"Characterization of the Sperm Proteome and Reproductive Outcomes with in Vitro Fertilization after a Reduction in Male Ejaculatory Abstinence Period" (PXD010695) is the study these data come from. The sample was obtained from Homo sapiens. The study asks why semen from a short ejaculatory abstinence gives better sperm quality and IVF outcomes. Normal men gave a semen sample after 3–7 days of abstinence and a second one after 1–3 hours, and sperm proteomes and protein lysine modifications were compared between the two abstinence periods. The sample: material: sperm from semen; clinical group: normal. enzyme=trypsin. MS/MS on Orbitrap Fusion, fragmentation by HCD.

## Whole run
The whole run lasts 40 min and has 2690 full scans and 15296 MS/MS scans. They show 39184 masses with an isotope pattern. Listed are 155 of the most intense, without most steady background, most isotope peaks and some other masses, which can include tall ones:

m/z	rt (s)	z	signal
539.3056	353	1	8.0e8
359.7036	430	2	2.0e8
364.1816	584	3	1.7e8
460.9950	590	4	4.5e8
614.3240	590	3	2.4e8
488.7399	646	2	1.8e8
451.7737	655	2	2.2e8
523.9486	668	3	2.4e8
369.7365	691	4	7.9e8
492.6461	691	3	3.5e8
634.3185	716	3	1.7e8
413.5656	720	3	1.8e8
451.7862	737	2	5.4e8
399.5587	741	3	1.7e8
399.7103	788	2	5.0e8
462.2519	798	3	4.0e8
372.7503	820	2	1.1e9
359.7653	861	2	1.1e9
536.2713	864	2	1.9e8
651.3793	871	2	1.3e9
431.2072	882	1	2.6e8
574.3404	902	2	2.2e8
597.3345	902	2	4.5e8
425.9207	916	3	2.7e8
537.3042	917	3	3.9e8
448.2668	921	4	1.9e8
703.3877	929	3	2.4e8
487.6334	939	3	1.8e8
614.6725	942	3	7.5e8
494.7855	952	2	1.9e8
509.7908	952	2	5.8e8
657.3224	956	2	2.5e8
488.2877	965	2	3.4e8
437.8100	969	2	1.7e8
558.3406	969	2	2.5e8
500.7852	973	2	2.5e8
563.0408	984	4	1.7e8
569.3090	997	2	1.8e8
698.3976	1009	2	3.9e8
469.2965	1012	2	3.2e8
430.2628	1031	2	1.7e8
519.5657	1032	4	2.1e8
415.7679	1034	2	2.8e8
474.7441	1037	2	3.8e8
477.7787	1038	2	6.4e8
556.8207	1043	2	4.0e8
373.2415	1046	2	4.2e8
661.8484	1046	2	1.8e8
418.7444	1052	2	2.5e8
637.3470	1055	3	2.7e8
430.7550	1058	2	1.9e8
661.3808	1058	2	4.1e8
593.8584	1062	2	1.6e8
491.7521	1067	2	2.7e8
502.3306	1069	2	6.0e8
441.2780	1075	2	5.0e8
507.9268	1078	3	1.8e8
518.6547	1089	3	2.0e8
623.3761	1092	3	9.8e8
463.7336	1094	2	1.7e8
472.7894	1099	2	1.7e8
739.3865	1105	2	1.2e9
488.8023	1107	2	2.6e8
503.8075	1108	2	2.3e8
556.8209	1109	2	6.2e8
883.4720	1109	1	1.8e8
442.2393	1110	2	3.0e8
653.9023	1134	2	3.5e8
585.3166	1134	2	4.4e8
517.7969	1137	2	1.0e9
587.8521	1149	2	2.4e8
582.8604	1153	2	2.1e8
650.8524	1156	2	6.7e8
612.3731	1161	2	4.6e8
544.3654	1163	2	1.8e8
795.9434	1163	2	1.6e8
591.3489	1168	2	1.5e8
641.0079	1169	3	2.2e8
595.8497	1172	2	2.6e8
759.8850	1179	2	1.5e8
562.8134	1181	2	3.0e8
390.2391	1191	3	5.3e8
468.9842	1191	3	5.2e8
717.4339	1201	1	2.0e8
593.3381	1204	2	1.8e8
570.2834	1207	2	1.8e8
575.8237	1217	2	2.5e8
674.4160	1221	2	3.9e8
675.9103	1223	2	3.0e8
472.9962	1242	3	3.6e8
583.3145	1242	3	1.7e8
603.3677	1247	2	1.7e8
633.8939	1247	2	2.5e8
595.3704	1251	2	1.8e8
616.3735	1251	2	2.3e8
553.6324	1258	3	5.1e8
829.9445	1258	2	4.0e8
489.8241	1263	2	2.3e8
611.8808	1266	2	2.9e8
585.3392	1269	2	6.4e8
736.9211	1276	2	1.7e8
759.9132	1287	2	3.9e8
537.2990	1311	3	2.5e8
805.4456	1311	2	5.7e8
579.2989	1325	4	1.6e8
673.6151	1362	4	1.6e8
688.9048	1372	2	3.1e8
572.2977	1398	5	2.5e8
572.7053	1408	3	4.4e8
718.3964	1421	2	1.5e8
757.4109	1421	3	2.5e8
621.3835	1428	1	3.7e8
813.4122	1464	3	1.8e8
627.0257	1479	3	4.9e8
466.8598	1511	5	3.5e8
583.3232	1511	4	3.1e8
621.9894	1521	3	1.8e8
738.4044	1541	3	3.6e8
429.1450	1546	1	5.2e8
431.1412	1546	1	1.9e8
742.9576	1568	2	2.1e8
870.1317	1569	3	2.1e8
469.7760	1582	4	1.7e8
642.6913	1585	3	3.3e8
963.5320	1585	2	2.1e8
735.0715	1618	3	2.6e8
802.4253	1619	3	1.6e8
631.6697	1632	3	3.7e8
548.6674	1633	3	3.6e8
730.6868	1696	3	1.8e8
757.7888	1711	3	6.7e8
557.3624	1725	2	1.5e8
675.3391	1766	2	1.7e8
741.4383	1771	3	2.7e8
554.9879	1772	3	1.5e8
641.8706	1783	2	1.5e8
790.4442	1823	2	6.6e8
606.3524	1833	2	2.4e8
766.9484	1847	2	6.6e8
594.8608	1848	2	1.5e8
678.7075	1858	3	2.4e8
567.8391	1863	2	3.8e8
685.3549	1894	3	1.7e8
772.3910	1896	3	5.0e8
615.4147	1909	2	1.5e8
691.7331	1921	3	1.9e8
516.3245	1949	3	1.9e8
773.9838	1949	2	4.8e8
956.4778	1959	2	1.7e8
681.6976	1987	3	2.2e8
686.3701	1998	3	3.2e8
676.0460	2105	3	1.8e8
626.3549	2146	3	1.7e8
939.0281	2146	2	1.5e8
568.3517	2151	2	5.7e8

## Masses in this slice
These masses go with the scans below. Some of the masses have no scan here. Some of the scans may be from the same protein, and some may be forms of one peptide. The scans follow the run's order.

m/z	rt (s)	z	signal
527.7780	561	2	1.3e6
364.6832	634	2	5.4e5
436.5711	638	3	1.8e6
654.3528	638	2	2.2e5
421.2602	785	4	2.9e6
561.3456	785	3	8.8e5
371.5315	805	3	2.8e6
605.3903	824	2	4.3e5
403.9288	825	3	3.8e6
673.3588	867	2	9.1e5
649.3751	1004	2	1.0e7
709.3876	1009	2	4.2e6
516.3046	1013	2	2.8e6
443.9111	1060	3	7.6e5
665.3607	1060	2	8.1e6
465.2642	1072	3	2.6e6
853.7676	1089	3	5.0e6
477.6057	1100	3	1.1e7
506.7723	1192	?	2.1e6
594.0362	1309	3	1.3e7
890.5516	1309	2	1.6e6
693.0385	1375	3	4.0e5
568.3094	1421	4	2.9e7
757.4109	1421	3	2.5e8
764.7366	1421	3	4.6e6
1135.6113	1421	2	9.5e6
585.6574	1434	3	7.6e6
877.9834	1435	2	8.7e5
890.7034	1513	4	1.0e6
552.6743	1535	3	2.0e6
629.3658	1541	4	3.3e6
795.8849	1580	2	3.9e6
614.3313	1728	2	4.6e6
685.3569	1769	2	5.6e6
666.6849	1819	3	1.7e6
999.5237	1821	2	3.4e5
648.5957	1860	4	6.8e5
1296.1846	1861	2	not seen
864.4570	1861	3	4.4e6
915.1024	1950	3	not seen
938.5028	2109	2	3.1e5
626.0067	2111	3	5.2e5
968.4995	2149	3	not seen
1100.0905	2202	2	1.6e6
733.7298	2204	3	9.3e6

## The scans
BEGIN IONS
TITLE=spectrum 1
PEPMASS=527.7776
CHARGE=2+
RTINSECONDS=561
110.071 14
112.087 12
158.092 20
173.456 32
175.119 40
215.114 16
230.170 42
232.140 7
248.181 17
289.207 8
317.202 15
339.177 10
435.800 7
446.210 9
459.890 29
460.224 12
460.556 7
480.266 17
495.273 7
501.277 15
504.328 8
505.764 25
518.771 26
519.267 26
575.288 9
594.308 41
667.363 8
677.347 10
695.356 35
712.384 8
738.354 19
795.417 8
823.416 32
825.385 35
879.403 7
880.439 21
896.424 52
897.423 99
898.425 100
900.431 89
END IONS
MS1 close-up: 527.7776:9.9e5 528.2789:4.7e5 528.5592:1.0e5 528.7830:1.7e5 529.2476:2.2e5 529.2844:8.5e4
Candidates:
- (tmt)-SYNTQGR [0.99]
Source protein: Serum amyloid P-component (APCS, P02743)
Peak annotations: 175.119 y1 | 232.140 y2 | 575.288 y5 | 738.354 y6 | 317.202 b1 | 480.266 b2 | 594.308 b3 | 695.356 b4 | 823.416 b5 | 880.439 b6 | 158.092 y1-NH3 | 215.114 y2-NH3 | 677.347 b4-H2O | 289.207 a1 | 667.363 a4 | 795.417 a5 | 518.771 p-H2O^2+ | 519.267 p-NH3^2+ | 112.087 immonium R-NH3 | 230.170 tag ion

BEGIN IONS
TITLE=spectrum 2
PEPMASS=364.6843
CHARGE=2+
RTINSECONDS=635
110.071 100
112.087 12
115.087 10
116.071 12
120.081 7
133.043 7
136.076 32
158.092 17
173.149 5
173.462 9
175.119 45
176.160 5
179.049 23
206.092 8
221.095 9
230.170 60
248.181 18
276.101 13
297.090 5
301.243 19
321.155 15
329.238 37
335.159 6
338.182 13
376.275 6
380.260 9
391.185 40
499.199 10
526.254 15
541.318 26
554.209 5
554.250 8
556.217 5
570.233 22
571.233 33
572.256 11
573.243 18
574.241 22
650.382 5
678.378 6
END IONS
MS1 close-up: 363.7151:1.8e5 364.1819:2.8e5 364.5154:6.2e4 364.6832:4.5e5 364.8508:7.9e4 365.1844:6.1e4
Candidates: no peptide assigned

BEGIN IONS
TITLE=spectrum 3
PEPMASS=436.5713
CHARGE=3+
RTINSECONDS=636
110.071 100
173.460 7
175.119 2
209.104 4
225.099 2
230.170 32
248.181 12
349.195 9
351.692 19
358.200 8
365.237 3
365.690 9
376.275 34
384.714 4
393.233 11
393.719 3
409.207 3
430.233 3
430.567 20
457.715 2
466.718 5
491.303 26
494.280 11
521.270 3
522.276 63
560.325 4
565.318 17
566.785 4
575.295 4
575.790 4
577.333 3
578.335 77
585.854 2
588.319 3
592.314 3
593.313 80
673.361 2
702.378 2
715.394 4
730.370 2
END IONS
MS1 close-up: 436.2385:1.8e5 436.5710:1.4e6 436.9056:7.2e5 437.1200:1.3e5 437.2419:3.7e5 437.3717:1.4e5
Candidates:
- (tmt)-YEAHSDK(tmt) [0.99]
Source protein: Vacuolar protein sorting-associated protein 4A (VPS4A, Q9UN37)
Peak annotations: 376.275 y1 | 491.303 y2 | 578.335 y3 | 715.394 y4 | 358.200 y4^2+ | 393.719 y5^2+ | 393.233 b1 | 522.276 b2 | 593.313 b3 | 730.370 b4 | 365.690 b4^2+ | 409.207 b5^2+ | 466.718 b6^2+ | 560.325 y3-H2O | 349.195 y4-H2O^2+ | 384.714 y5-H2O^2+ | 457.715 b6-H2O^2+ | 365.237 a1 | 494.280 a2 | 565.318 a3 | 702.378 a4 | 430.567 p-H2O^3+ | 209.104 int(AH) | 225.099 int(HS) | 110.071 immonium H | 230.170 tag ion

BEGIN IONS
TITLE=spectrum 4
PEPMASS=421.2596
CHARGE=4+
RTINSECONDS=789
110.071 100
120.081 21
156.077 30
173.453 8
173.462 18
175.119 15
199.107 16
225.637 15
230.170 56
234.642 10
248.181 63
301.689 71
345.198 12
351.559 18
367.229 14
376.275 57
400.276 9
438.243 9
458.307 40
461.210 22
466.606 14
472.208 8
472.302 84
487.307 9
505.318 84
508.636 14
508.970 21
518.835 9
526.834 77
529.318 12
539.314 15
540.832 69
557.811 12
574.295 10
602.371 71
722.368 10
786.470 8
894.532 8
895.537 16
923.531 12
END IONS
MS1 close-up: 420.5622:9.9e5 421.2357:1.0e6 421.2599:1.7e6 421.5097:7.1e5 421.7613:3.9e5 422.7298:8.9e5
Candidates:
- (tmt)-LGEGK(tmt)HPEK(tmt) [0.99]
Source protein: AP2-associated protein kinase 1 (AAK1, Q2M2I8)
Peak annotations: 376.275 y1 | 505.318 y2 | 602.371 y3 | 301.689 y3^2+ | 400.276 b2 | 529.318 b3 | 472.302 b5^2+ | 540.832 b6^2+ | 487.307 y2-H2O | 110.071 immonium H | 230.170 tag ion

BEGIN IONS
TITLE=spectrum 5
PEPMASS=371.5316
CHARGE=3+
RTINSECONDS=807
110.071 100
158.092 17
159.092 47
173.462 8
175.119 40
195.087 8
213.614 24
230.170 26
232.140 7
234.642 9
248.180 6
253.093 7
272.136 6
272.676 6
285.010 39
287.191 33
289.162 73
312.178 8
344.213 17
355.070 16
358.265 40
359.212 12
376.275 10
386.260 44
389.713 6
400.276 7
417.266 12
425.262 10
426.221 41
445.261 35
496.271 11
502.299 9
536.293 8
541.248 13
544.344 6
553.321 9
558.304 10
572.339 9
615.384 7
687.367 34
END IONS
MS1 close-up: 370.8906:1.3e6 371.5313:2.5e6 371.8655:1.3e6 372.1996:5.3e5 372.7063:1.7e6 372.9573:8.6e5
Candidates:
- (tmt)-GVWDHGGR [0.99]
Source protein: Zinc finger protein 330 (ZNF330, Q9Y3S2)
Peak annotations: 175.119 y1 | 232.140 y2 | 289.162 y3 | 426.221 y4 | 213.614 y4^2+ | 541.248 y5 | 287.191 b1 | 386.260 b2 | 572.339 b3 | 687.367 b4 | 158.092 y1-NH3 | 272.136 y3-NH3 | 358.265 a2 | 544.344 a3 | 195.087 int(HG) | 253.093 int(DH) | 110.071 immonium H | 159.092 immonium W | 230.170 tag ion

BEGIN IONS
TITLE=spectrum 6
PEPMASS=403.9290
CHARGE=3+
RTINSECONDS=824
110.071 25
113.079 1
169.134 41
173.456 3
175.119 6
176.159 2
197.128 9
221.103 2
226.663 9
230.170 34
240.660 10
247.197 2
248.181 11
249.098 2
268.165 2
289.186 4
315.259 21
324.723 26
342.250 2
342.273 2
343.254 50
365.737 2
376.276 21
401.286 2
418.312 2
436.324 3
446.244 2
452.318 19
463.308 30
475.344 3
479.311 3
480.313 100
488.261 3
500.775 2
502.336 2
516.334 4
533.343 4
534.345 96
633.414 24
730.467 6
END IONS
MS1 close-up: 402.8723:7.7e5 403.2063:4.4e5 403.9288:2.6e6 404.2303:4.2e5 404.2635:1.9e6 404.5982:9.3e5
Candidates:
- (tmt)-IHPVASK(tmt) [0.99]
Source protein: Uridine 5'-monophosphate synthase (UMPS, P11172)
Peak annotations: 376.276 y1 | 463.308 y2 | 534.345 y3 | 633.414 y4 | 730.467 y5 | 365.737 y5^2+ | 343.254 b1 | 480.313 b2 | 240.660 b2^2+ | 289.186 b3^2+ | 516.334 y3-H2O | 315.259 a1 | 452.318 a2 | 169.134 int(PV-CO) | 197.128 int(PV) | 268.165 int(PVA) | 110.071 immonium H | 230.170 tag ion

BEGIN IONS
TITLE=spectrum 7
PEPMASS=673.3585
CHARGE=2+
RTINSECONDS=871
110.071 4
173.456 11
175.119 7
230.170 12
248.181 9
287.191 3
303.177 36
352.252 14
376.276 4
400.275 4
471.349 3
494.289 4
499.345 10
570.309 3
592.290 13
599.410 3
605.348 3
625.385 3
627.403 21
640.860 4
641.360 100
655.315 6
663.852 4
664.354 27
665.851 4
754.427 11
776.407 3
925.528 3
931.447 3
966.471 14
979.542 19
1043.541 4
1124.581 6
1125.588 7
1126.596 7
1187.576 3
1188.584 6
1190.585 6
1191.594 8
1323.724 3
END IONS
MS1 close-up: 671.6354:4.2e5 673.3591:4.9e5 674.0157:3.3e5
Candidates:
- (tmt)-GLVQPGM(ox)DQR [0.98]
Source protein: Glutamine-rich protein 2 (QRICH2, Q9H0J4)
Peak annotations: 175.119 y1 | 303.177 y2 | 287.191 b1 | 400.275 b2 | 499.345 b3 | 627.403 b4 | 1043.541 b8 | 655.315 y6-CH4SO | 979.542 b8-CH4SO | 471.349 a3 | 599.410 a4 | 641.360 p-CH4SO^2+ | 664.354 p-H2O^2+ | 230.170 tag ion

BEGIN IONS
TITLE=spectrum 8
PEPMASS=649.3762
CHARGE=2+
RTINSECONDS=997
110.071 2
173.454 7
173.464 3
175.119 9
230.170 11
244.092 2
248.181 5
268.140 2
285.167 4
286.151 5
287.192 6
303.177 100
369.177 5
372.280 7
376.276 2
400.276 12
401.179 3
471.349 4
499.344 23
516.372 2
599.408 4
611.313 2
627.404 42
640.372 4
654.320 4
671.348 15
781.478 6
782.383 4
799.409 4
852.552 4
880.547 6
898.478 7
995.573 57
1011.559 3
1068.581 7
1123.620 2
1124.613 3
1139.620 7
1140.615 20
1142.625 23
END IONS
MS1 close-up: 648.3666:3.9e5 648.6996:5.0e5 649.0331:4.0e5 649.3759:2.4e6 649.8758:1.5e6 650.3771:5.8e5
Candidates:
- (tmt)-GLVQPGVDQR [0.99]
Source protein: Glutamine-rich protein 2 (QRICH2, Q9H0J4)
Peak annotations: 175.119 y1 | 303.177 y2 | 671.348 y6 | 799.409 y7 | 898.478 y8 | 1011.559 y9 | 287.192 b1 | 400.276 b2 | 499.344 b3 | 627.404 b4 | 781.478 b6 | 880.547 b7 | 995.573 b8 | 285.167 y2-H2O | 286.151 y2-NH3 | 401.179 y3-NH3 | 654.320 y6-NH3 | 782.383 y7-NH3 | 372.280 a2 | 471.349 a3 | 599.408 a4 | 852.552 a7 | 640.372 p-H2O^2+ | 244.092 int(DQ) | 369.177 int(PGVD) | 230.170 tag ion

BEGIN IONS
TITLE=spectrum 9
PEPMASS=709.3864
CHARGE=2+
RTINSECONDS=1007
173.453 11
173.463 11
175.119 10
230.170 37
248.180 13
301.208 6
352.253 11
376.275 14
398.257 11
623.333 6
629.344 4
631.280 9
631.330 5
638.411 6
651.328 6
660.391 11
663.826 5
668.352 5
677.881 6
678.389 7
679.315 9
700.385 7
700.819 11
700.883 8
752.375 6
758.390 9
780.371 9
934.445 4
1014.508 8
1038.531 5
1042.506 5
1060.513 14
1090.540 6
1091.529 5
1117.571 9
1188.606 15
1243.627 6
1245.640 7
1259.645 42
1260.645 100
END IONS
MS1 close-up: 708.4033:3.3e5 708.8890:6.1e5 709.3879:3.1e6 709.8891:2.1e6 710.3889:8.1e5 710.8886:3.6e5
Candidates:
- (tmt)-AAQEEYVK(tmt) + a sodium ion in place of a proton (+21.982 Da) (site open) [0.40]
Source protein: Fructose-bisphosphate aldolase A (ALDOA, P04075), if the peptide is right
Peak annotations: 376.275 y1 | 638.411 y3 | 1117.571 y7 | 301.208 b1 | 651.328 b4 | 780.371 b5 | 1042.506 b7 | 623.333 a4 | 752.375 a5 | 1014.508 a7 | 700.385 p-H2O^2+ | 700.883 p-NH3^2+ | 230.170 tag ion

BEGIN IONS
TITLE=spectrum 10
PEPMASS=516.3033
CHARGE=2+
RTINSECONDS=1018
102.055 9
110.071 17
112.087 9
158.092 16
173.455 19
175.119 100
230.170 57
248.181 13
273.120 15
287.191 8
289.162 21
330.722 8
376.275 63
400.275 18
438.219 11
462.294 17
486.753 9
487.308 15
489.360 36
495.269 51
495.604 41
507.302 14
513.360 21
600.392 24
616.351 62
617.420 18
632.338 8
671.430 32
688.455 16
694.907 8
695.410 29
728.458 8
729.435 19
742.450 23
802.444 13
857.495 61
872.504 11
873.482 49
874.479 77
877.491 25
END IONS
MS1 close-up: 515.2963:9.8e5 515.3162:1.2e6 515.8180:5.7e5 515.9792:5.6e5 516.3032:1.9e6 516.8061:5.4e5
Candidates:
- (tmt)-GIISAADR [0.99]
Source protein: Uridine 5'-monophosphate synthase (UMPS, P11172)
Peak annotations: 175.119 y1 | 632.338 y6 | 287.191 b1 | 400.275 b2 | 513.360 b3 | 600.392 b4 | 671.430 b5 | 857.495 b7 | 158.092 y1-NH3 | 273.120 y2-NH3 | 507.302 p-H2O^2+ | 112.087 immonium R-NH3 | 230.170 tag ion

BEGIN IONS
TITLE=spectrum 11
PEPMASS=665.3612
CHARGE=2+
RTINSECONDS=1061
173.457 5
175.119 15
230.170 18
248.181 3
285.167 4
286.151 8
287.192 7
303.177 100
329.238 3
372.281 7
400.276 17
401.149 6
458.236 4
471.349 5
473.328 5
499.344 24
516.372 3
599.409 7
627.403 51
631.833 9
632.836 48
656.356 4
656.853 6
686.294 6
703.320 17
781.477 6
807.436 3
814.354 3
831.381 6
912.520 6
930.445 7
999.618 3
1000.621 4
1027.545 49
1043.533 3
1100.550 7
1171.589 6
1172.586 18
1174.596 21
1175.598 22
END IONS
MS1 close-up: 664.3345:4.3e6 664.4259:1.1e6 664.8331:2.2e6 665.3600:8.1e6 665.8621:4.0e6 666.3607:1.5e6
Against scan 7, the neutral mass is about 15.99 Da lighter. Shared peaks include scan 7's b1, b2, b3, b4, y1 and y2. Moved by the same mass: that scan's b8 to 1027.545.
Candidates:
- (tmt)-GLVQPGMDQR [0.99]
Source protein: Glutamine-rich protein 2 (QRICH2, Q9H0J4)
Peak annotations: 175.119 y1 | 303.177 y2 | 703.320 y6 | 831.381 y7 | 930.445 y8 | 1043.533 y9 | 287.192 b1 | 400.276 b2 | 499.344 b3 | 627.403 b4 | 781.477 b6 | 912.520 b7 | 1027.545 b8 | 285.167 y2-H2O | 286.151 y2-NH3 | 686.294 y6-NH3 | 814.354 y7-NH3 | 372.281 a2 | 471.349 a3 | 599.409 a4 | 656.356 p-H2O^2+ | 656.853 p-NH3^2+ | 401.149 int(PGMD) | 230.170 tag ion

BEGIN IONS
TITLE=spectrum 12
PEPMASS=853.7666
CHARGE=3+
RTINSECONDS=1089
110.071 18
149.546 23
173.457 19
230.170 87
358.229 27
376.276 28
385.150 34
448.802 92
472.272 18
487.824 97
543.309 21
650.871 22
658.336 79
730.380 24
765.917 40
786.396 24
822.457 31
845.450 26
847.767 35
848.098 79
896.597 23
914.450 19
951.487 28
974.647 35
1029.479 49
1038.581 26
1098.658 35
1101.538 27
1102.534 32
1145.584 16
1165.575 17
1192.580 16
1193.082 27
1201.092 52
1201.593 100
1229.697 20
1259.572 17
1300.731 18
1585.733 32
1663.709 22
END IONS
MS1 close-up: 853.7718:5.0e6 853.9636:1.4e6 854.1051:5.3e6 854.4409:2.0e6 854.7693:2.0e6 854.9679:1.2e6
Candidates:
- (tmt)-QNADQQDTEAMSDYK(tmt)K(tmt) [0.99]
Source protein: Mitochondria-eating protein (SPATA18, Q8TC71)
Peak annotations: 376.276 y1 | 896.597 y3 | 448.802 y3^2+ | 1098.658 y5 | 1229.697 y6 | 1300.731 y7 | 650.871 y7^2+ | 765.917 y9^2+ | 951.487 y12^2+ | 1101.538 y15^2+ | 358.229 b1 | 472.272 b2 | 543.309 b3 | 658.336 b4 | 786.396 b5 | 914.450 b6 | 1029.479 b7 | 1259.572 b9 | 1663.709 b13 | 847.767 p-H2O^3+ | 848.098 p-NH3^3+ | 230.170 tag ion

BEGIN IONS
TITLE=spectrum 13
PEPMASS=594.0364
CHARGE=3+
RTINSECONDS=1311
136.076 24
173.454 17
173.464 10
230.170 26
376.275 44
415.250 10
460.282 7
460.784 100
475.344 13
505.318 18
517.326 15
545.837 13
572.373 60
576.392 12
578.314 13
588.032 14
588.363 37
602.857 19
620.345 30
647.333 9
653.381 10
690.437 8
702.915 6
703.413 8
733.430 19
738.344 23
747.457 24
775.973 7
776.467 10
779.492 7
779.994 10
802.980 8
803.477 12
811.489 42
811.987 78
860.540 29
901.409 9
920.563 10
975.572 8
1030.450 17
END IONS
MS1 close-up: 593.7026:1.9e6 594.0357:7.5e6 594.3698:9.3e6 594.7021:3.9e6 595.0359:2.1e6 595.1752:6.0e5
Candidates:
- (tmt)-K(tmt)FADIGNTVK(tmt) [0.99]
Source protein: Uridine 5'-monophosphate synthase (UMPS, P11172)
Peak annotations: 376.275 y1 | 475.344 y2 | 576.392 y3 | 690.437 y4 | 747.457 y5 | 860.540 y6 | 975.572 y7 | 920.563 b4 | 460.784 b4^2+ | 517.326 b5^2+ | 545.837 b6^2+ | 602.857 b7^2+ | 653.381 b8^2+ | 702.915 b9^2+ | 588.032 p-H2O^3+ | 588.363 p-NH3^3+ | 230.170 tag ion | 703.413 b9^2+ isotope

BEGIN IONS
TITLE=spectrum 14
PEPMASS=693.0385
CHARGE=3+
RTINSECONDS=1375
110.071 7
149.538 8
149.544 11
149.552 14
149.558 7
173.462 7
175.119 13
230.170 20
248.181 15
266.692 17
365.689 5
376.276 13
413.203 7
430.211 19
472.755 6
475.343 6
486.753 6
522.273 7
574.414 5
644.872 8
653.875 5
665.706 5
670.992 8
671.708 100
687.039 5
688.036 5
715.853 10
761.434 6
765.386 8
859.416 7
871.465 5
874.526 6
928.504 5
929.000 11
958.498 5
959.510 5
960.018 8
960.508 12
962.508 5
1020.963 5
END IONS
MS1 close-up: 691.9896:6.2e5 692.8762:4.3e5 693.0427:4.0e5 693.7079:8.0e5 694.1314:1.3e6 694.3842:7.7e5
Candidates:
- (tmt)-FSHEEIAM(ox)ATVTALRR [0.90]
Source protein: Fructose-bisphosphate aldolase A (ALDOA, P04075)
Peak annotations: 175.119 y1 | 365.689 b4^2+ | 859.416 b5 | 430.211 b5^2+ | 486.753 b6^2+ | 522.273 b7^2+ | 671.708 p-CH4SO^3+ | 687.039 p-H2O^3+ | 110.071 immonium H | 230.170 tag ion

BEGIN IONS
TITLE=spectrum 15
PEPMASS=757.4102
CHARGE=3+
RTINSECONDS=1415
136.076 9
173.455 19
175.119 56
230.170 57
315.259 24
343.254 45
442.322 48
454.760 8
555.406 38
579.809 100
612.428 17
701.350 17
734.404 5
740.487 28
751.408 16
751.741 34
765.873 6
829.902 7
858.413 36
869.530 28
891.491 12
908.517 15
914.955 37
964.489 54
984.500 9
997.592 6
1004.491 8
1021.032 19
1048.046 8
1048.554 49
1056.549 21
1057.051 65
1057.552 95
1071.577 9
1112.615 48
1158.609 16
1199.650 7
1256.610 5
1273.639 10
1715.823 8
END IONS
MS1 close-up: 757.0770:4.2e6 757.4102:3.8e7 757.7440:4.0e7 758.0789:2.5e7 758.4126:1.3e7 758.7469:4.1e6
Candidates:
- (tmt)-IVLGQEQDSYGGK(tmt)FDR [0.99]
Source protein: Serum amyloid P-component (APCS, P02743)
Peak annotations: 175.119 y1 | 908.517 y6 | 454.760 y6^2+ | 1071.577 y7 | 1158.609 y8 | 579.809 y8^2+ | 1273.639 y9 | 701.350 y10^2+ | 765.873 y11^2+ | 829.902 y12^2+ | 1715.823 y13 | 858.413 y13^2+ | 914.955 y14^2+ | 964.489 y15^2+ | 343.254 b1 | 442.322 b2 | 555.406 b3 | 612.428 b4 | 740.487 b5 | 869.530 b6 | 997.592 b7 | 1112.615 b8 | 1199.650 b9 | 1048.554 b15^2+ | 891.491 y6-NH3 | 1256.610 y9-NH3 | 315.259 a1 | 751.408 p-H2O^3+ | 751.741 p-NH3^3+ | 136.076 immonium Y | 230.170 tag ion

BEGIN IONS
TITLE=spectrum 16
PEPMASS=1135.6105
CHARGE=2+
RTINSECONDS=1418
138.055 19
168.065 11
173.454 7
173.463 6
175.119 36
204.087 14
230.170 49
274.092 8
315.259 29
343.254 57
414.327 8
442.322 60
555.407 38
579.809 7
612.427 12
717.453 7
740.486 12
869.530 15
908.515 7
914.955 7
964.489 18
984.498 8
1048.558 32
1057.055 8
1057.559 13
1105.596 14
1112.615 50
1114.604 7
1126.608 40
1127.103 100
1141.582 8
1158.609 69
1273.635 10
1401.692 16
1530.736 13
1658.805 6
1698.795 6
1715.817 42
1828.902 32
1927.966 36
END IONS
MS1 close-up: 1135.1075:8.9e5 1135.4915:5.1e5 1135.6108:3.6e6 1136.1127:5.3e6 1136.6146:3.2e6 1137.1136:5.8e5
The same neutral mass as scan 15, at another charge and at about the same time. The peaks in common include that scan's y1, y6, y8, y8^2+, y9, y13, y14^2+ and y15^2+.
Candidates:
- (tmt)-IVLGQEQDSYGGK(tmt)FDR [0.99]
Source protein: Serum amyloid P-component (APCS, P02743)
Peak annotations: 175.119 y1 | 908.515 y6 | 1158.609 y8 | 579.809 y8^2+ | 1273.635 y9 | 1401.692 y10 | 1530.736 y11 | 1658.805 y12 | 1715.817 y13 | 1828.902 y14 | 914.955 y14^2+ | 1927.966 y15 | 964.489 y15^2+ | 343.254 b1 | 442.322 b2 | 555.407 b3 | 612.427 b4 | 740.486 b5 | 869.530 b6 | 1112.615 b8 | 1048.558 b15^2+ | 1141.582 y8-NH3 | 1698.795 y13-NH3 | 315.259 a1 | 414.327 a2 | 1126.608 p-H2O^2+ | 1127.103 p-NH3^2+ | 230.170 tag ion

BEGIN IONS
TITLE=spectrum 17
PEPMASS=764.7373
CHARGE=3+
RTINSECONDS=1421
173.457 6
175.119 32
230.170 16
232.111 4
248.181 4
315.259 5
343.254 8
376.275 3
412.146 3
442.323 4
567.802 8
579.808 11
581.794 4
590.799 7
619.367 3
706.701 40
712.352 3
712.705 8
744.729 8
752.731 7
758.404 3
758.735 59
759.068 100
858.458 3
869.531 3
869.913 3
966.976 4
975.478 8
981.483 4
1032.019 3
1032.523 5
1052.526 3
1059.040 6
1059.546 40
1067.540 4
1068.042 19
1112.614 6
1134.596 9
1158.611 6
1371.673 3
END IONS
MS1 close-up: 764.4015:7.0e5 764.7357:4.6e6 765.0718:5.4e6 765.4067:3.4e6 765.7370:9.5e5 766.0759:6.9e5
Candidates:
- (tmt)-IVLGQEQDSYGGK(tmt)FDR with a sodium ion in place of a proton (+21.982 Da); the site is not settled [0.40]
Source protein: Serum amyloid P-component (APCS, P02743), if the peptide is right
Peak annotations: 175.119 y1 | 1158.611 y8 | 579.808 y8^2+ | 975.478 y15^2+ | 343.254 b1 | 442.323 b2 | 869.531 b6 | 1134.596 b8 | 1059.546 b15^2+ | 315.259 a1 | 758.735 p-H2O^3+ | 759.068 p-NH3^3+ | 230.170 tag ion

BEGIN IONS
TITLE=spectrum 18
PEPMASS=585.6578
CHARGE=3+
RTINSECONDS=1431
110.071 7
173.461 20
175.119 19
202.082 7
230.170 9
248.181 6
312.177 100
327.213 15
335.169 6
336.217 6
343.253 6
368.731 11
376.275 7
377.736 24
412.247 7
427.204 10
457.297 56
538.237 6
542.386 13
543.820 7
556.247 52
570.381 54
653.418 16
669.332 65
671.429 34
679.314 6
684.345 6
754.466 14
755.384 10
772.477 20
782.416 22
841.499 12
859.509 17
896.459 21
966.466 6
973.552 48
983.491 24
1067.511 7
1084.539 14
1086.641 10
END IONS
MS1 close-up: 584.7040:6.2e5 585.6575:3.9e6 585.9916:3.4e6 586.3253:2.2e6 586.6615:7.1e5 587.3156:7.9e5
Candidates:
- (tmt)-LNITTSNLIEDHR [0.99]
Source protein: Glutamine-rich protein 2 (QRICH2, Q9H0J4)
Peak annotations: 175.119 y1 | 312.177 y2 | 427.204 y3 | 556.247 y4 | 669.332 y5 | 335.169 y5^2+ | 782.416 y6 | 896.459 y7 | 983.491 y8 | 1084.539 y9 | 343.253 b1 | 457.297 b2 | 570.381 b3 | 671.429 b4 | 772.477 b5 | 859.509 b6 | 973.552 b7 | 1086.641 b8 | 538.237 y4-H2O | 966.466 y8-NH3 | 1067.511 y9-NH3 | 653.418 b4-H2O | 754.466 b5-H2O | 841.499 b6-H2O | 542.386 a3 | 202.082 int(SN) | 110.071 immonium H | 230.170 tag ion

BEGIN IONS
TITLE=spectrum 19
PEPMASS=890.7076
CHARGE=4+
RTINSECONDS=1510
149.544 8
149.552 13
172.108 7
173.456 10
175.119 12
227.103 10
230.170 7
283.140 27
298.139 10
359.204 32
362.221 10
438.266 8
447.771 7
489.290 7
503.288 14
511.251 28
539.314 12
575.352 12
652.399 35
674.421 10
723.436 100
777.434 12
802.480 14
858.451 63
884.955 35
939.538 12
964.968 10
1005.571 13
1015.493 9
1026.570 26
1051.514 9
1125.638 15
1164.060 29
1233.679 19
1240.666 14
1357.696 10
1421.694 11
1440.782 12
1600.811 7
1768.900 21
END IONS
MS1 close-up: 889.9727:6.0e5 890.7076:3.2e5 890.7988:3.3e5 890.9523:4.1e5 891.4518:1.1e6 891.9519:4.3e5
Candidates:
- (tmt)-AHTLAPGQIDPEATC(cam)PAC(cam)SLDVSHQVSTLVR [0.90]
Source protein: Glutamine-rich protein 2 (QRICH2, Q9H0J4)
Peak annotations: 175.119 y1 | 575.352 y5 | 674.421 y6 | 802.480 y7 | 939.538 y8 | 1026.570 y9 | 1125.638 y10 | 1240.666 y11 | 1440.782 y13 | 1600.811 y14 | 1768.900 y16 | 884.955 y16^2+ | 964.968 y17^2+ | 1015.493 y18^2+ | 1164.060 y21^2+ | 438.266 b2 | 539.314 b3 | 652.399 b4 | 723.436 b5 | 362.221 b5^2+ | 1005.571 b8 | 503.288 b8^2+ | 1233.679 b10 | 1051.514 b18-H2O^2+ | 227.103 int(PE) | 283.140 int(PGQ) | 298.139 int(PEA) | 511.251 int(PGQID) | 230.170 tag ion

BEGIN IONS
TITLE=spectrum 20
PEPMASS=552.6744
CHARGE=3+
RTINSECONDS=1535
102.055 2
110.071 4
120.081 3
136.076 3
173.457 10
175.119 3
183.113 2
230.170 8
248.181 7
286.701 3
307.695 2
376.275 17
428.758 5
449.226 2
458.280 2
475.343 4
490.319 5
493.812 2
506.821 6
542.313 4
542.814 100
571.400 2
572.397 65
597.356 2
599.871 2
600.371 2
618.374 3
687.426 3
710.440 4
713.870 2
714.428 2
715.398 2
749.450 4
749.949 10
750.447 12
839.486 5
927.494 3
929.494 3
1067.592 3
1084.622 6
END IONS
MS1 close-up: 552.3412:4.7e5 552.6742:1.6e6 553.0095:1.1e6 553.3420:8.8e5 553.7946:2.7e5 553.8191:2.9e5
Candidates:
- (tmt)-LDRLELDPVK(tmt) [0.99]
Source protein: Glutamine-rich protein 2 (QRICH2, Q9H0J4)
Peak annotations: 376.275 y1 | 475.343 y2 | 572.397 y3 | 286.701 y3^2+ | 687.426 y4 | 599.871 y8^2+ | 458.280 b2 | 307.695 b3^2+ | 428.758 b5^2+ | 1084.622 b7 | 542.814 b7^2+ | 597.356 b3-NH3 | 710.440 b4-NH3 | 839.486 b5-NH3 | 1067.592 b7-NH3 | 102.055 immonium E | 230.170 tag ion | 600.371 y8^2+ isotope

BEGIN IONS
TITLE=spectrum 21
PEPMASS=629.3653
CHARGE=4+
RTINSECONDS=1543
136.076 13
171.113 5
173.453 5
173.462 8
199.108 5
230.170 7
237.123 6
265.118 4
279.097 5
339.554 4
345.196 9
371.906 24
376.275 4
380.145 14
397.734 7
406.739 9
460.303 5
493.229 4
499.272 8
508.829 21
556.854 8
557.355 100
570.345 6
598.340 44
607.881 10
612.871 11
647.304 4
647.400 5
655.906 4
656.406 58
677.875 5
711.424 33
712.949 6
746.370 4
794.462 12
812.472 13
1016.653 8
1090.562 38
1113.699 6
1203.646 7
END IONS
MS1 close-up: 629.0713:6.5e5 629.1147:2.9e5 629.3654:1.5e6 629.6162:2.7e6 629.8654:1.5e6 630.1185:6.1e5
Candidates:
- (tmt)-DPGVITYDLPTPPGEK(tmt)K(tmt) [0.99]
Source protein: Valine--tRNA ligase (VARS1, P26640)
Peak annotations: 376.275 y1 | 460.303 y4^2+ | 1016.653 y5 | 508.829 y5^2+ | 339.554 y5^3+ | 1113.699 y6 | 557.355 y6^2+ | 371.906 y6^3+ | 607.881 y7^2+ | 656.406 y8^2+ | 712.949 y9^2+ | 345.196 b1 | 499.272 b3 | 598.340 b4 | 711.424 b5 | 812.472 b6 | 1090.562 b8 | 1203.646 b9 | 647.400 y8-H2O^2+ | 794.462 b6-H2O | 570.345 a4 | 171.113 int(PT-CO) | 199.108 int(PT) | 237.123 int(TY-CO) | 265.118 int(TY) | 279.097 int(YD) | 380.145 int(TYD) | 493.229 int(ITYD) | 136.076 immonium Y | 230.170 tag ion

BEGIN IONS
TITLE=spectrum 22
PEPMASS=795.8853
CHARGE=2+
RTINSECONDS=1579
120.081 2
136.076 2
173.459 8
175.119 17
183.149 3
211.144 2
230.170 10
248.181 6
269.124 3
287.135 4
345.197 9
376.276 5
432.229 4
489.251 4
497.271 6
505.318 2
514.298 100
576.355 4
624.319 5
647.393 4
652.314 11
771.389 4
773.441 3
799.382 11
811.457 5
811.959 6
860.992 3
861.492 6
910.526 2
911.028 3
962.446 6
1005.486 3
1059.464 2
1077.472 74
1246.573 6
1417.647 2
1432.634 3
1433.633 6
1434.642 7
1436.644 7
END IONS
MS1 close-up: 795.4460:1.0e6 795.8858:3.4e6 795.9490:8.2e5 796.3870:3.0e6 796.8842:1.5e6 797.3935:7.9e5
Candidates:
- (tmt)-DSGYFYDPIER [0.99]
Source protein: Radial spoke head protein 3 homolog (RSPH3, Q86UC2)
Peak annotations: 175.119 y1 | 514.298 y4 | 1246.573 y10 | 345.197 b1 | 432.229 b2 | 489.251 b3 | 652.314 b4 | 799.382 b5 | 962.446 b6 | 1077.472 b7 | 287.135 y2-NH3 | 497.271 y4-NH3 | 1059.464 b7-H2O | 624.319 a4 | 771.389 a5 | 183.149 int(PI-CO) | 211.144 int(PI) | 120.081 immonium F | 136.076 immonium Y | 230.170 tag ion

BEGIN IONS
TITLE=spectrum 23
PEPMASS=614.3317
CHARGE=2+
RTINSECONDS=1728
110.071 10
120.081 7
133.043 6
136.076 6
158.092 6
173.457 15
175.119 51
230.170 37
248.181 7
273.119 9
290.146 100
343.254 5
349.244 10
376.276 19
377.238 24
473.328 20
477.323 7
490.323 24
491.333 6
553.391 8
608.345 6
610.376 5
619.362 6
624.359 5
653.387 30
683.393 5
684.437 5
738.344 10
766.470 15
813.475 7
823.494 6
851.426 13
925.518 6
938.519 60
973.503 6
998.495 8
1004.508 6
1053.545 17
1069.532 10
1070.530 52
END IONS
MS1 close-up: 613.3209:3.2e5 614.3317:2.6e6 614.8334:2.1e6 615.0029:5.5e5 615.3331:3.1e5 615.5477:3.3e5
Candidates:
- (tmt)-FLYLGDDR [0.99]
Source protein: Guanine deaminase (GDA, Q9Y2T3)
Peak annotations: 175.119 y1 | 290.146 y2 | 738.344 y6 | 851.426 y7 | 377.238 b1 | 490.323 b2 | 653.387 b3 | 766.470 b4 | 823.494 b5 | 938.519 b6 | 1053.545 b7 | 158.092 y1-NH3 | 273.119 y2-NH3 | 349.244 a1 | 120.081 immonium F | 136.076 immonium Y | 230.170 tag ion

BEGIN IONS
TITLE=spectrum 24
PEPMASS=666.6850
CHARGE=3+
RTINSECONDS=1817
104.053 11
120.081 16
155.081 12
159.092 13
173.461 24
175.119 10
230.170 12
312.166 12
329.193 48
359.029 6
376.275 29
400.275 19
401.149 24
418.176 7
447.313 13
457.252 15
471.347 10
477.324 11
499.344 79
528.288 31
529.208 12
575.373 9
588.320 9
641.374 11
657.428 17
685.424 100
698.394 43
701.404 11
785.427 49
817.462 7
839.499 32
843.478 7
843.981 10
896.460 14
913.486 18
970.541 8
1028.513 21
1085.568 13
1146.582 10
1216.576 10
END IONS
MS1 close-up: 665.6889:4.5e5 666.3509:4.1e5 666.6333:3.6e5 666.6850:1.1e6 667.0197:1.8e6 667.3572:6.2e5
Candidates:
- (tmt)-GLVWPGMDQSGLAQPGR [0.99]
Source protein: Glutamine-rich protein 2 (QRICH2, Q9H0J4)
Peak annotations: 175.119 y1 | 329.193 y3 | 457.252 y4 | 528.288 y5 | 641.374 y6 | 698.394 y7 | 785.427 y8 | 913.486 y9 | 1028.513 y10 | 1216.576 y12 | 400.275 b2 | 499.344 b3 | 685.424 b4 | 839.499 b6 | 970.541 b7 | 1085.568 b8 | 312.166 y3-NH3 | 896.460 y9-NH3 | 471.347 a3 | 657.428 a4 | 155.081 int(PG) | 401.149 int(PGMD) | 529.208 int(PGMDQ) | 104.053 immonium M | 159.092 immonium W | 230.170 tag ion

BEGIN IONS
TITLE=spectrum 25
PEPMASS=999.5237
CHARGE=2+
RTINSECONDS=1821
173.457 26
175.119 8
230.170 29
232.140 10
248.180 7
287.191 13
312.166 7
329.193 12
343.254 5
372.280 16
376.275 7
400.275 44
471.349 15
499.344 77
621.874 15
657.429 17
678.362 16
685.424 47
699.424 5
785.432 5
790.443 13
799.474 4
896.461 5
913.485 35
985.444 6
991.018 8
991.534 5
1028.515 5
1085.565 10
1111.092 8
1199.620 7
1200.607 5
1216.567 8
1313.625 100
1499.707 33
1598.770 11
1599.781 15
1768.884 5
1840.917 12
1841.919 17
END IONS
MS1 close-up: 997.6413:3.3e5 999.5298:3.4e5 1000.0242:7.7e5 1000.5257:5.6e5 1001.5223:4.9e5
The same neutral mass as scan 24, in a different charge state and at about the same time. Shared peaks include that scan's b4, b8, y1, y3, y8, y9, y10 and y12.
Candidates:
- (tmt)-GLVWPGMDQSGLAQPGR [0.99]
Source protein: Glutamine-rich protein 2 (QRICH2, Q9H0J4)
Peak annotations: 175.119 y1 | 232.140 y2 | 329.193 y3 | 785.432 y8 | 913.485 y9 | 1028.515 y10 | 1216.567 y12 | 1313.625 y13 | 1499.707 y14 | 1598.770 y15 | 287.191 b1 | 400.275 b2 | 499.344 b3 | 685.424 b4 | 1085.565 b8 | 312.166 y3-NH3 | 896.461 y9-NH3 | 372.280 a2 | 471.349 a3 | 657.429 a4 | 991.018 p-NH3^2+ | 230.170 tag ion | 1599.781 y15 isotope

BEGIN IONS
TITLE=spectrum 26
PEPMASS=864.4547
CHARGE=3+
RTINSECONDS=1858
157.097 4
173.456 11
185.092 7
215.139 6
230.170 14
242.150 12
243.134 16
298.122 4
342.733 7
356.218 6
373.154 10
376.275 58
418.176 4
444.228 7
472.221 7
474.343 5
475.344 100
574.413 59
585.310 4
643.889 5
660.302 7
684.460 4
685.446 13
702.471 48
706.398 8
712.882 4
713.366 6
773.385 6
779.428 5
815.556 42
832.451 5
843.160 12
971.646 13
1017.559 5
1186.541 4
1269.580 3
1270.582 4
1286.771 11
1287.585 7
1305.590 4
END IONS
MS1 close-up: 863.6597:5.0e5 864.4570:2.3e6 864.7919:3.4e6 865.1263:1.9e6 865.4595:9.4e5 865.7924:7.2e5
Candidates:
- IELC(cam)SGLSEGGTTPSMGVLQVVK(tmt) [0.99]
Source protein: Copper homeostasis protein cutC homolog (CUTC, Q9NTM9)
Peak annotations: 376.275 y1 | 475.344 y2 | 574.413 y3 | 702.471 y4 | 815.556 y5 | 971.646 y7 | 1286.771 y10 | 643.889 y10^2+ | 243.134 b2 | 356.218 b3 | 660.302 b6 | 773.385 b7 | 1305.590 b13 | 684.460 y4-H2O | 685.446 y4-NH3 | 1186.541 b12-H2O | 1287.585 b13-H2O | 215.139 a2 | 157.097 int(GV) | 185.092 int(PS) | 242.150 int(LQ) | 373.154 int(PSMG) | 418.176 int(LC(cam)SG) | 472.221 int(PSMGV) | 585.310 int(PSMGVL) | 230.170 tag ion

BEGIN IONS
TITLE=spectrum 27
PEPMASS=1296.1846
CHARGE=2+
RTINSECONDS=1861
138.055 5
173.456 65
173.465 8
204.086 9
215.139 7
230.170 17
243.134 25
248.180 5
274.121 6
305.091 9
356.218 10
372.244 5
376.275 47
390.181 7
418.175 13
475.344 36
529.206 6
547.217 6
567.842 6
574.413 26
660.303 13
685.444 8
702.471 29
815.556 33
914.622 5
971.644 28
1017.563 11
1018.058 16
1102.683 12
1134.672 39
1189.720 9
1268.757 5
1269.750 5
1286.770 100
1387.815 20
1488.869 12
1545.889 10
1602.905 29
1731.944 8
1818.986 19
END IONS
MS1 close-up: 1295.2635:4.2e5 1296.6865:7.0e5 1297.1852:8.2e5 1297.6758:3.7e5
The same neutral mass as scan 26, in a different charge state and at about the same time. The peaks in common include that scan's b6, y1, y2, y3, y4, y5, y7 and y10.
Candidates:
- IELC(cam)SGLSEGGTTPSMGVLQVVK(tmt) [0.99]
Source protein: Copper homeostasis protein cutC homolog (CUTC, Q9NTM9)
Peak annotations: 376.275 y1 | 475.344 y2 | 574.413 y3 | 702.471 y4 | 815.556 y5 | 914.622 y6 | 971.644 y7 | 1102.683 y8 | 1189.720 y9 | 1286.770 y10 | 1387.815 y11 | 1488.869 y12 | 1545.889 y13 | 1602.905 y14 | 1731.944 y15 | 1818.986 y16 | 243.134 b2 | 356.218 b3 | 660.303 b6 | 685.444 y4-NH3 | 1268.757 y10-H2O | 1269.750 y10-NH3 | 215.139 a2 | 274.121 int(LC(cam)) | 305.091 int(C(cam)SG) | 418.175 int(LC(cam)SG) | 230.170 tag ion

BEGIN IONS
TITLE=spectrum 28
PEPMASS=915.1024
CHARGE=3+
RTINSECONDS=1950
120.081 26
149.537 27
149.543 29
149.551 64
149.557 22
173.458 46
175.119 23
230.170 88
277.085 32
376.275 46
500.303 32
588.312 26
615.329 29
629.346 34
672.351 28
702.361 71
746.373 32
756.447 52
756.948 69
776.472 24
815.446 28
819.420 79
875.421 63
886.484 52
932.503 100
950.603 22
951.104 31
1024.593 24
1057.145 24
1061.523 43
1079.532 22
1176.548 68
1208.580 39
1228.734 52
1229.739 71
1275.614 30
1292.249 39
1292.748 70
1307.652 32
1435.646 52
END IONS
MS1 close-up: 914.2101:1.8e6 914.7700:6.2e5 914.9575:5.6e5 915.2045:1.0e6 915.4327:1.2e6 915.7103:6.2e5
Candidates:
- (tmt)-AGAAN(deam)GFLM(ox)EVC(cam)VDSVESAVNAER selected as M+1 [0.90]
Source protein: Copper homeostasis protein cutC homolog (CUTC, Q9NTM9)
Peak annotations: 175.119 y1 | 588.312 y5 | 746.373 y7 | 875.421 y8 | 1061.523 y10 | 1176.548 y11 | 1275.614 y12 | 1435.646 y13 | 500.303 b4 | 615.329 b5 | 672.351 b6 | 819.420 b7 | 932.503 b8 | 1079.532 b9 | 1208.580 b10 | 1307.652 b11 | 277.085 int(M(ox)E) | 120.081 immonium F | 230.170 tag ion

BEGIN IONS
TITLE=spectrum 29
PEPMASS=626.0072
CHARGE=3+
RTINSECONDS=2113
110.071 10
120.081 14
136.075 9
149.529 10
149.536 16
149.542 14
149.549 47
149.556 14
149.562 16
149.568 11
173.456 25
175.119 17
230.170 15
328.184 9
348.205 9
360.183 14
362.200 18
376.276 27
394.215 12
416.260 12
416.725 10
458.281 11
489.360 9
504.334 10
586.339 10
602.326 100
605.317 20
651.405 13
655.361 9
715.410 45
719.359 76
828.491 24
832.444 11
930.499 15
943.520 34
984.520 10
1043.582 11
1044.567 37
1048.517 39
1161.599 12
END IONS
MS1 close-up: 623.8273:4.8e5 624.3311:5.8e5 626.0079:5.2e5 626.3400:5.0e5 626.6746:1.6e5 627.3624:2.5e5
Candidates:
- (tmt)-IDM(ox)NLTDLLGELQR [0.99]
Source protein: Protein transport protein Sec23A (SEC23A, Q15436) (or a close relative)
Peak annotations: 175.119 y1 | 416.260 y3 | 602.326 y5 | 715.410 y6 | 828.491 y7 | 943.520 y8 | 1044.567 y9 | 458.281 b2 | 605.317 b3 | 719.359 b4 | 832.444 b5 | 1048.517 b7 | 1161.599 b8 | 655.361 b4-CH4SO | 984.520 b7-CH4SO | 230.170 tag ion

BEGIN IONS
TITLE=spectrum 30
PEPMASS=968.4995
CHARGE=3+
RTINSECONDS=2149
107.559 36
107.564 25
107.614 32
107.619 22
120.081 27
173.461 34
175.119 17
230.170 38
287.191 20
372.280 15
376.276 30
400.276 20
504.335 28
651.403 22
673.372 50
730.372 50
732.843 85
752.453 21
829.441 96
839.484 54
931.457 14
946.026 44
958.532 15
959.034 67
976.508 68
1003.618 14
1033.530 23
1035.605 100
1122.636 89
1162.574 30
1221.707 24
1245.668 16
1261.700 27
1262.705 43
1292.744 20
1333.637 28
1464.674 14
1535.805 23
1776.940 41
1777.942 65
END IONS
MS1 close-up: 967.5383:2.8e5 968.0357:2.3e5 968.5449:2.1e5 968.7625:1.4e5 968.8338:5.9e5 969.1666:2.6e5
Candidates:
- (tmt)-NWAEVFGEGNMFAVSPVSTFQK(tmt) [0.99]
Source protein: Ubiquitin carboxyl-terminal hydrolase 24 (USP24, Q9UPU5)
Peak annotations: 376.276 y1 | 504.335 y2 | 651.403 y3 | 752.453 y4 | 839.484 y5 | 1035.605 y7 | 1122.636 y8 | 1221.707 y9 | 1292.744 y10 | 730.372 b4 | 829.441 b5 | 976.508 b6 | 1033.530 b7 | 1162.574 b8 | 1333.637 b10 | 1464.674 b11 | 120.081 immonium F | 230.170 tag ion
Apparently also in the isolation window: (tmt)-GLGTDEESILTLLTSR (2+), giving 175.119 y1 | 400.276 b2 | 673.372 b5 | 931.457 b7 | 1003.618 y9 | 1261.700 y11

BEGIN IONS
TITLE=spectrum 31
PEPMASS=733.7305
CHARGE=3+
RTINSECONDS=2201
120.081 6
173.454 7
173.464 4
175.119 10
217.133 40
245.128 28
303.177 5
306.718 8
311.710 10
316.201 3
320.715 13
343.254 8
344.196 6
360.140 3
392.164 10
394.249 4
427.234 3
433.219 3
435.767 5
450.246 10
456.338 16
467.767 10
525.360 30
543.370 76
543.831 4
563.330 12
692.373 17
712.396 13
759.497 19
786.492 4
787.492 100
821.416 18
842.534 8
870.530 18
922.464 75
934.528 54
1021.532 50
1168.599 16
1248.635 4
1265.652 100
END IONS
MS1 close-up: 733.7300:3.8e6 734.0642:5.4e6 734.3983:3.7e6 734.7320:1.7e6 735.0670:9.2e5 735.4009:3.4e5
Candidates:
- (tmt)-LLSPFM(ox)PFVTEELFQR [0.99]
Source protein: Valine--tRNA ligase (VARS1, P26640)
Peak annotations: 175.119 y1 | 303.177 y2 | 450.246 y3 | 563.330 y4 | 692.373 y5 | 821.416 y6 | 922.464 y7 | 1021.532 y8 | 1168.599 y9 | 1265.652 y10 | 343.254 b1 | 456.338 b2 | 543.370 b3 | 787.492 b5 | 934.528 b6 | 433.219 y3-NH3 | 1248.635 y10-NH3 | 525.360 b3-H2O | 870.530 b6-CH4SO | 759.497 a5 | 712.396 p-CH4SO^3+ | 217.133 int(PF-CO) | 245.128 int(PF) | 344.196 int(PFV) | 360.140 int(TEE) | 392.164 int(PFM(ox)) | 120.081 immonium F

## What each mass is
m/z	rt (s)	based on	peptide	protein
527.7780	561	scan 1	(tmt)-SYNTQGR	APCS
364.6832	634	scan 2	no label	-
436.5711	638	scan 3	(tmt)-YEAHSDK(tmt)	VPS4A
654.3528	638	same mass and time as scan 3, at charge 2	(tmt)-YEAHSDK(tmt)	VPS4A
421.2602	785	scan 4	(tmt)-LGEGK(tmt)HPEK(tmt)	AAK1
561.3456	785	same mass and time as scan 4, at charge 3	(tmt)-LGEGK(tmt)HPEK(tmt)	AAK1
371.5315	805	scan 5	(tmt)-GVWDHGGR	ZNF330
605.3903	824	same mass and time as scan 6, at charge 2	(tmt)-IHPVASK(tmt)	UMPS
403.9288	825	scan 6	(tmt)-IHPVASK(tmt)	UMPS
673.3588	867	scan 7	(tmt)-GLVQPGM(ox)DQR	QRICH2
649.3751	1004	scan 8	(tmt)-GLVQPGVDQR	QRICH2
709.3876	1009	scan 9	(tmt)-AAQEEYVK(tmt) and a sodium ion in place of a proton (+21.982 Da), position not fixed by the fragments (only a guess)	ALDOA, if the peptide is right
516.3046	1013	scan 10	(tmt)-GIISAADR	UMPS
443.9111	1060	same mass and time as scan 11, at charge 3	(tmt)-GLVQPGMDQR	QRICH2
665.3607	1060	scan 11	(tmt)-GLVQPGMDQR	QRICH2
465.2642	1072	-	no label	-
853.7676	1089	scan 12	(tmt)-QNADQQDTEAMSDYK(tmt)K(tmt)	SPATA18
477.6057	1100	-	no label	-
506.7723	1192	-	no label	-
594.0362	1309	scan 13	(tmt)-K(tmt)FADIGNTVK(tmt)	UMPS
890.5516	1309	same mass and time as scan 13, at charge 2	(tmt)-K(tmt)FADIGNTVK(tmt)	UMPS
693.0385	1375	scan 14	(tmt)-FSHEEIAM(ox)ATVTALRR	ALDOA
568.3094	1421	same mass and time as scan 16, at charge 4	(tmt)-IVLGQEQDSYGGK(tmt)FDR	APCS
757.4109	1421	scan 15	(tmt)-IVLGQEQDSYGGK(tmt)FDR	APCS
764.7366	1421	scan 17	(tmt)-IVLGQEQDSYGGK(tmt)FDR + a sodium ion in place of a proton (+21.982 Da) (site open) (only a guess)	APCS, if the peptide is right
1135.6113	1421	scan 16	(tmt)-IVLGQEQDSYGGK(tmt)FDR	APCS
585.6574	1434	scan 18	(tmt)-LNITTSNLIEDHR	QRICH2
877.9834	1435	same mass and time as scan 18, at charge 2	(tmt)-LNITTSNLIEDHR	QRICH2
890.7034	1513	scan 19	(tmt)-AHTLAPGQIDPEATC(cam)PAC(cam)SLDVSHQVSTLVR	QRICH2
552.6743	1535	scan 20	(tmt)-LDRLELDPVK(tmt)	QRICH2
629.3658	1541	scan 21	(tmt)-DPGVITYDLPTPPGEK(tmt)K(tmt)	VARS1
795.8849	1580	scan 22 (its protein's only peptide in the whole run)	(tmt)-DSGYFYDPIER	RSPH3 (rests on one peptide)
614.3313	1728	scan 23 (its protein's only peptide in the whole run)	(tmt)-FLYLGDDR	GDA (rests on one peptide)
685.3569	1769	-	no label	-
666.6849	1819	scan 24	(tmt)-GLVWPGMDQSGLAQPGR	QRICH2
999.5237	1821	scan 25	(tmt)-GLVWPGMDQSGLAQPGR	QRICH2
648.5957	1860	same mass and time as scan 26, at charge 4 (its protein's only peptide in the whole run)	IELC(cam)SGLSEGGTTPSMGVLQVVK(tmt)	CUTC (rests on one peptide)
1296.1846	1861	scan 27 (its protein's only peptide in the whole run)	IELC(cam)SGLSEGGTTPSMGVLQVVK(tmt)	CUTC (rests on one peptide)
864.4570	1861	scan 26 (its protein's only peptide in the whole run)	IELC(cam)SGLSEGGTTPSMGVLQVVK(tmt)	CUTC (rests on one peptide)
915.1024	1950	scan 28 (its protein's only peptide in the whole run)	(tmt)-AGAAN(deam)GFLM(ox)EVC(cam)VDSVESAVNAER selected as M+1	CUTC (rests on one peptide)
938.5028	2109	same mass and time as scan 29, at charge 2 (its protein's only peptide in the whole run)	(tmt)-IDM(ox)NLTDLLGELQR	SEC23A (or a close relative) (rests on one peptide)
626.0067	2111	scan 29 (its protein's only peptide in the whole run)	(tmt)-IDM(ox)NLTDLLGELQR	SEC23A (or a close relative) (rests on one peptide)
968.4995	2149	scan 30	(tmt)-NWAEVFGEGNMFAVSPVSTFQK(tmt)	USP24
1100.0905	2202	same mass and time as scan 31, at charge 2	(tmt)-LLSPFM(ox)PFVTEELFQR	VARS1
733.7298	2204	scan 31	(tmt)-LLSPFM(ox)PFVTEELFQR	VARS1

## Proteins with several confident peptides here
- Scans 1, 15 and 16: 2 peptides of Serum amyloid P-component (APCS, P02743). These scans cover residues 70-76 and 150-165 of its 223 residues. Scan 17 may belong here too.
- Scans 6, 10 and 13: 3 peptides of Uridine 5'-monophosphate synthase (UMPS, P11172). These scans cover residues 236-242, 314-323 and 452-459 of its 480 residues.
- Scans 7, 8, 11, 18, 19, 20, 24 and 25: 6 peptides of Glutamine-rich protein 2 (QRICH2, Q9H0J4). These scans cover residues 453-469, 563-572, 714-723, 1199-1229, 1277-1289 and 1377-1386 of its 1663 residues.
- Scans 21 and 31: 2 peptides of Valine--tRNA ligase (VARS1, P26640). These scans cover residues 274-290 and 1059-1074 of its 1264 residues.
- Scans 26, 27 and 28: 2 peptides of Copper homeostasis protein cutC homolog (CUTC, Q9NTM9). These scans cover residues 20-43 and 49-71 of its 273 residues.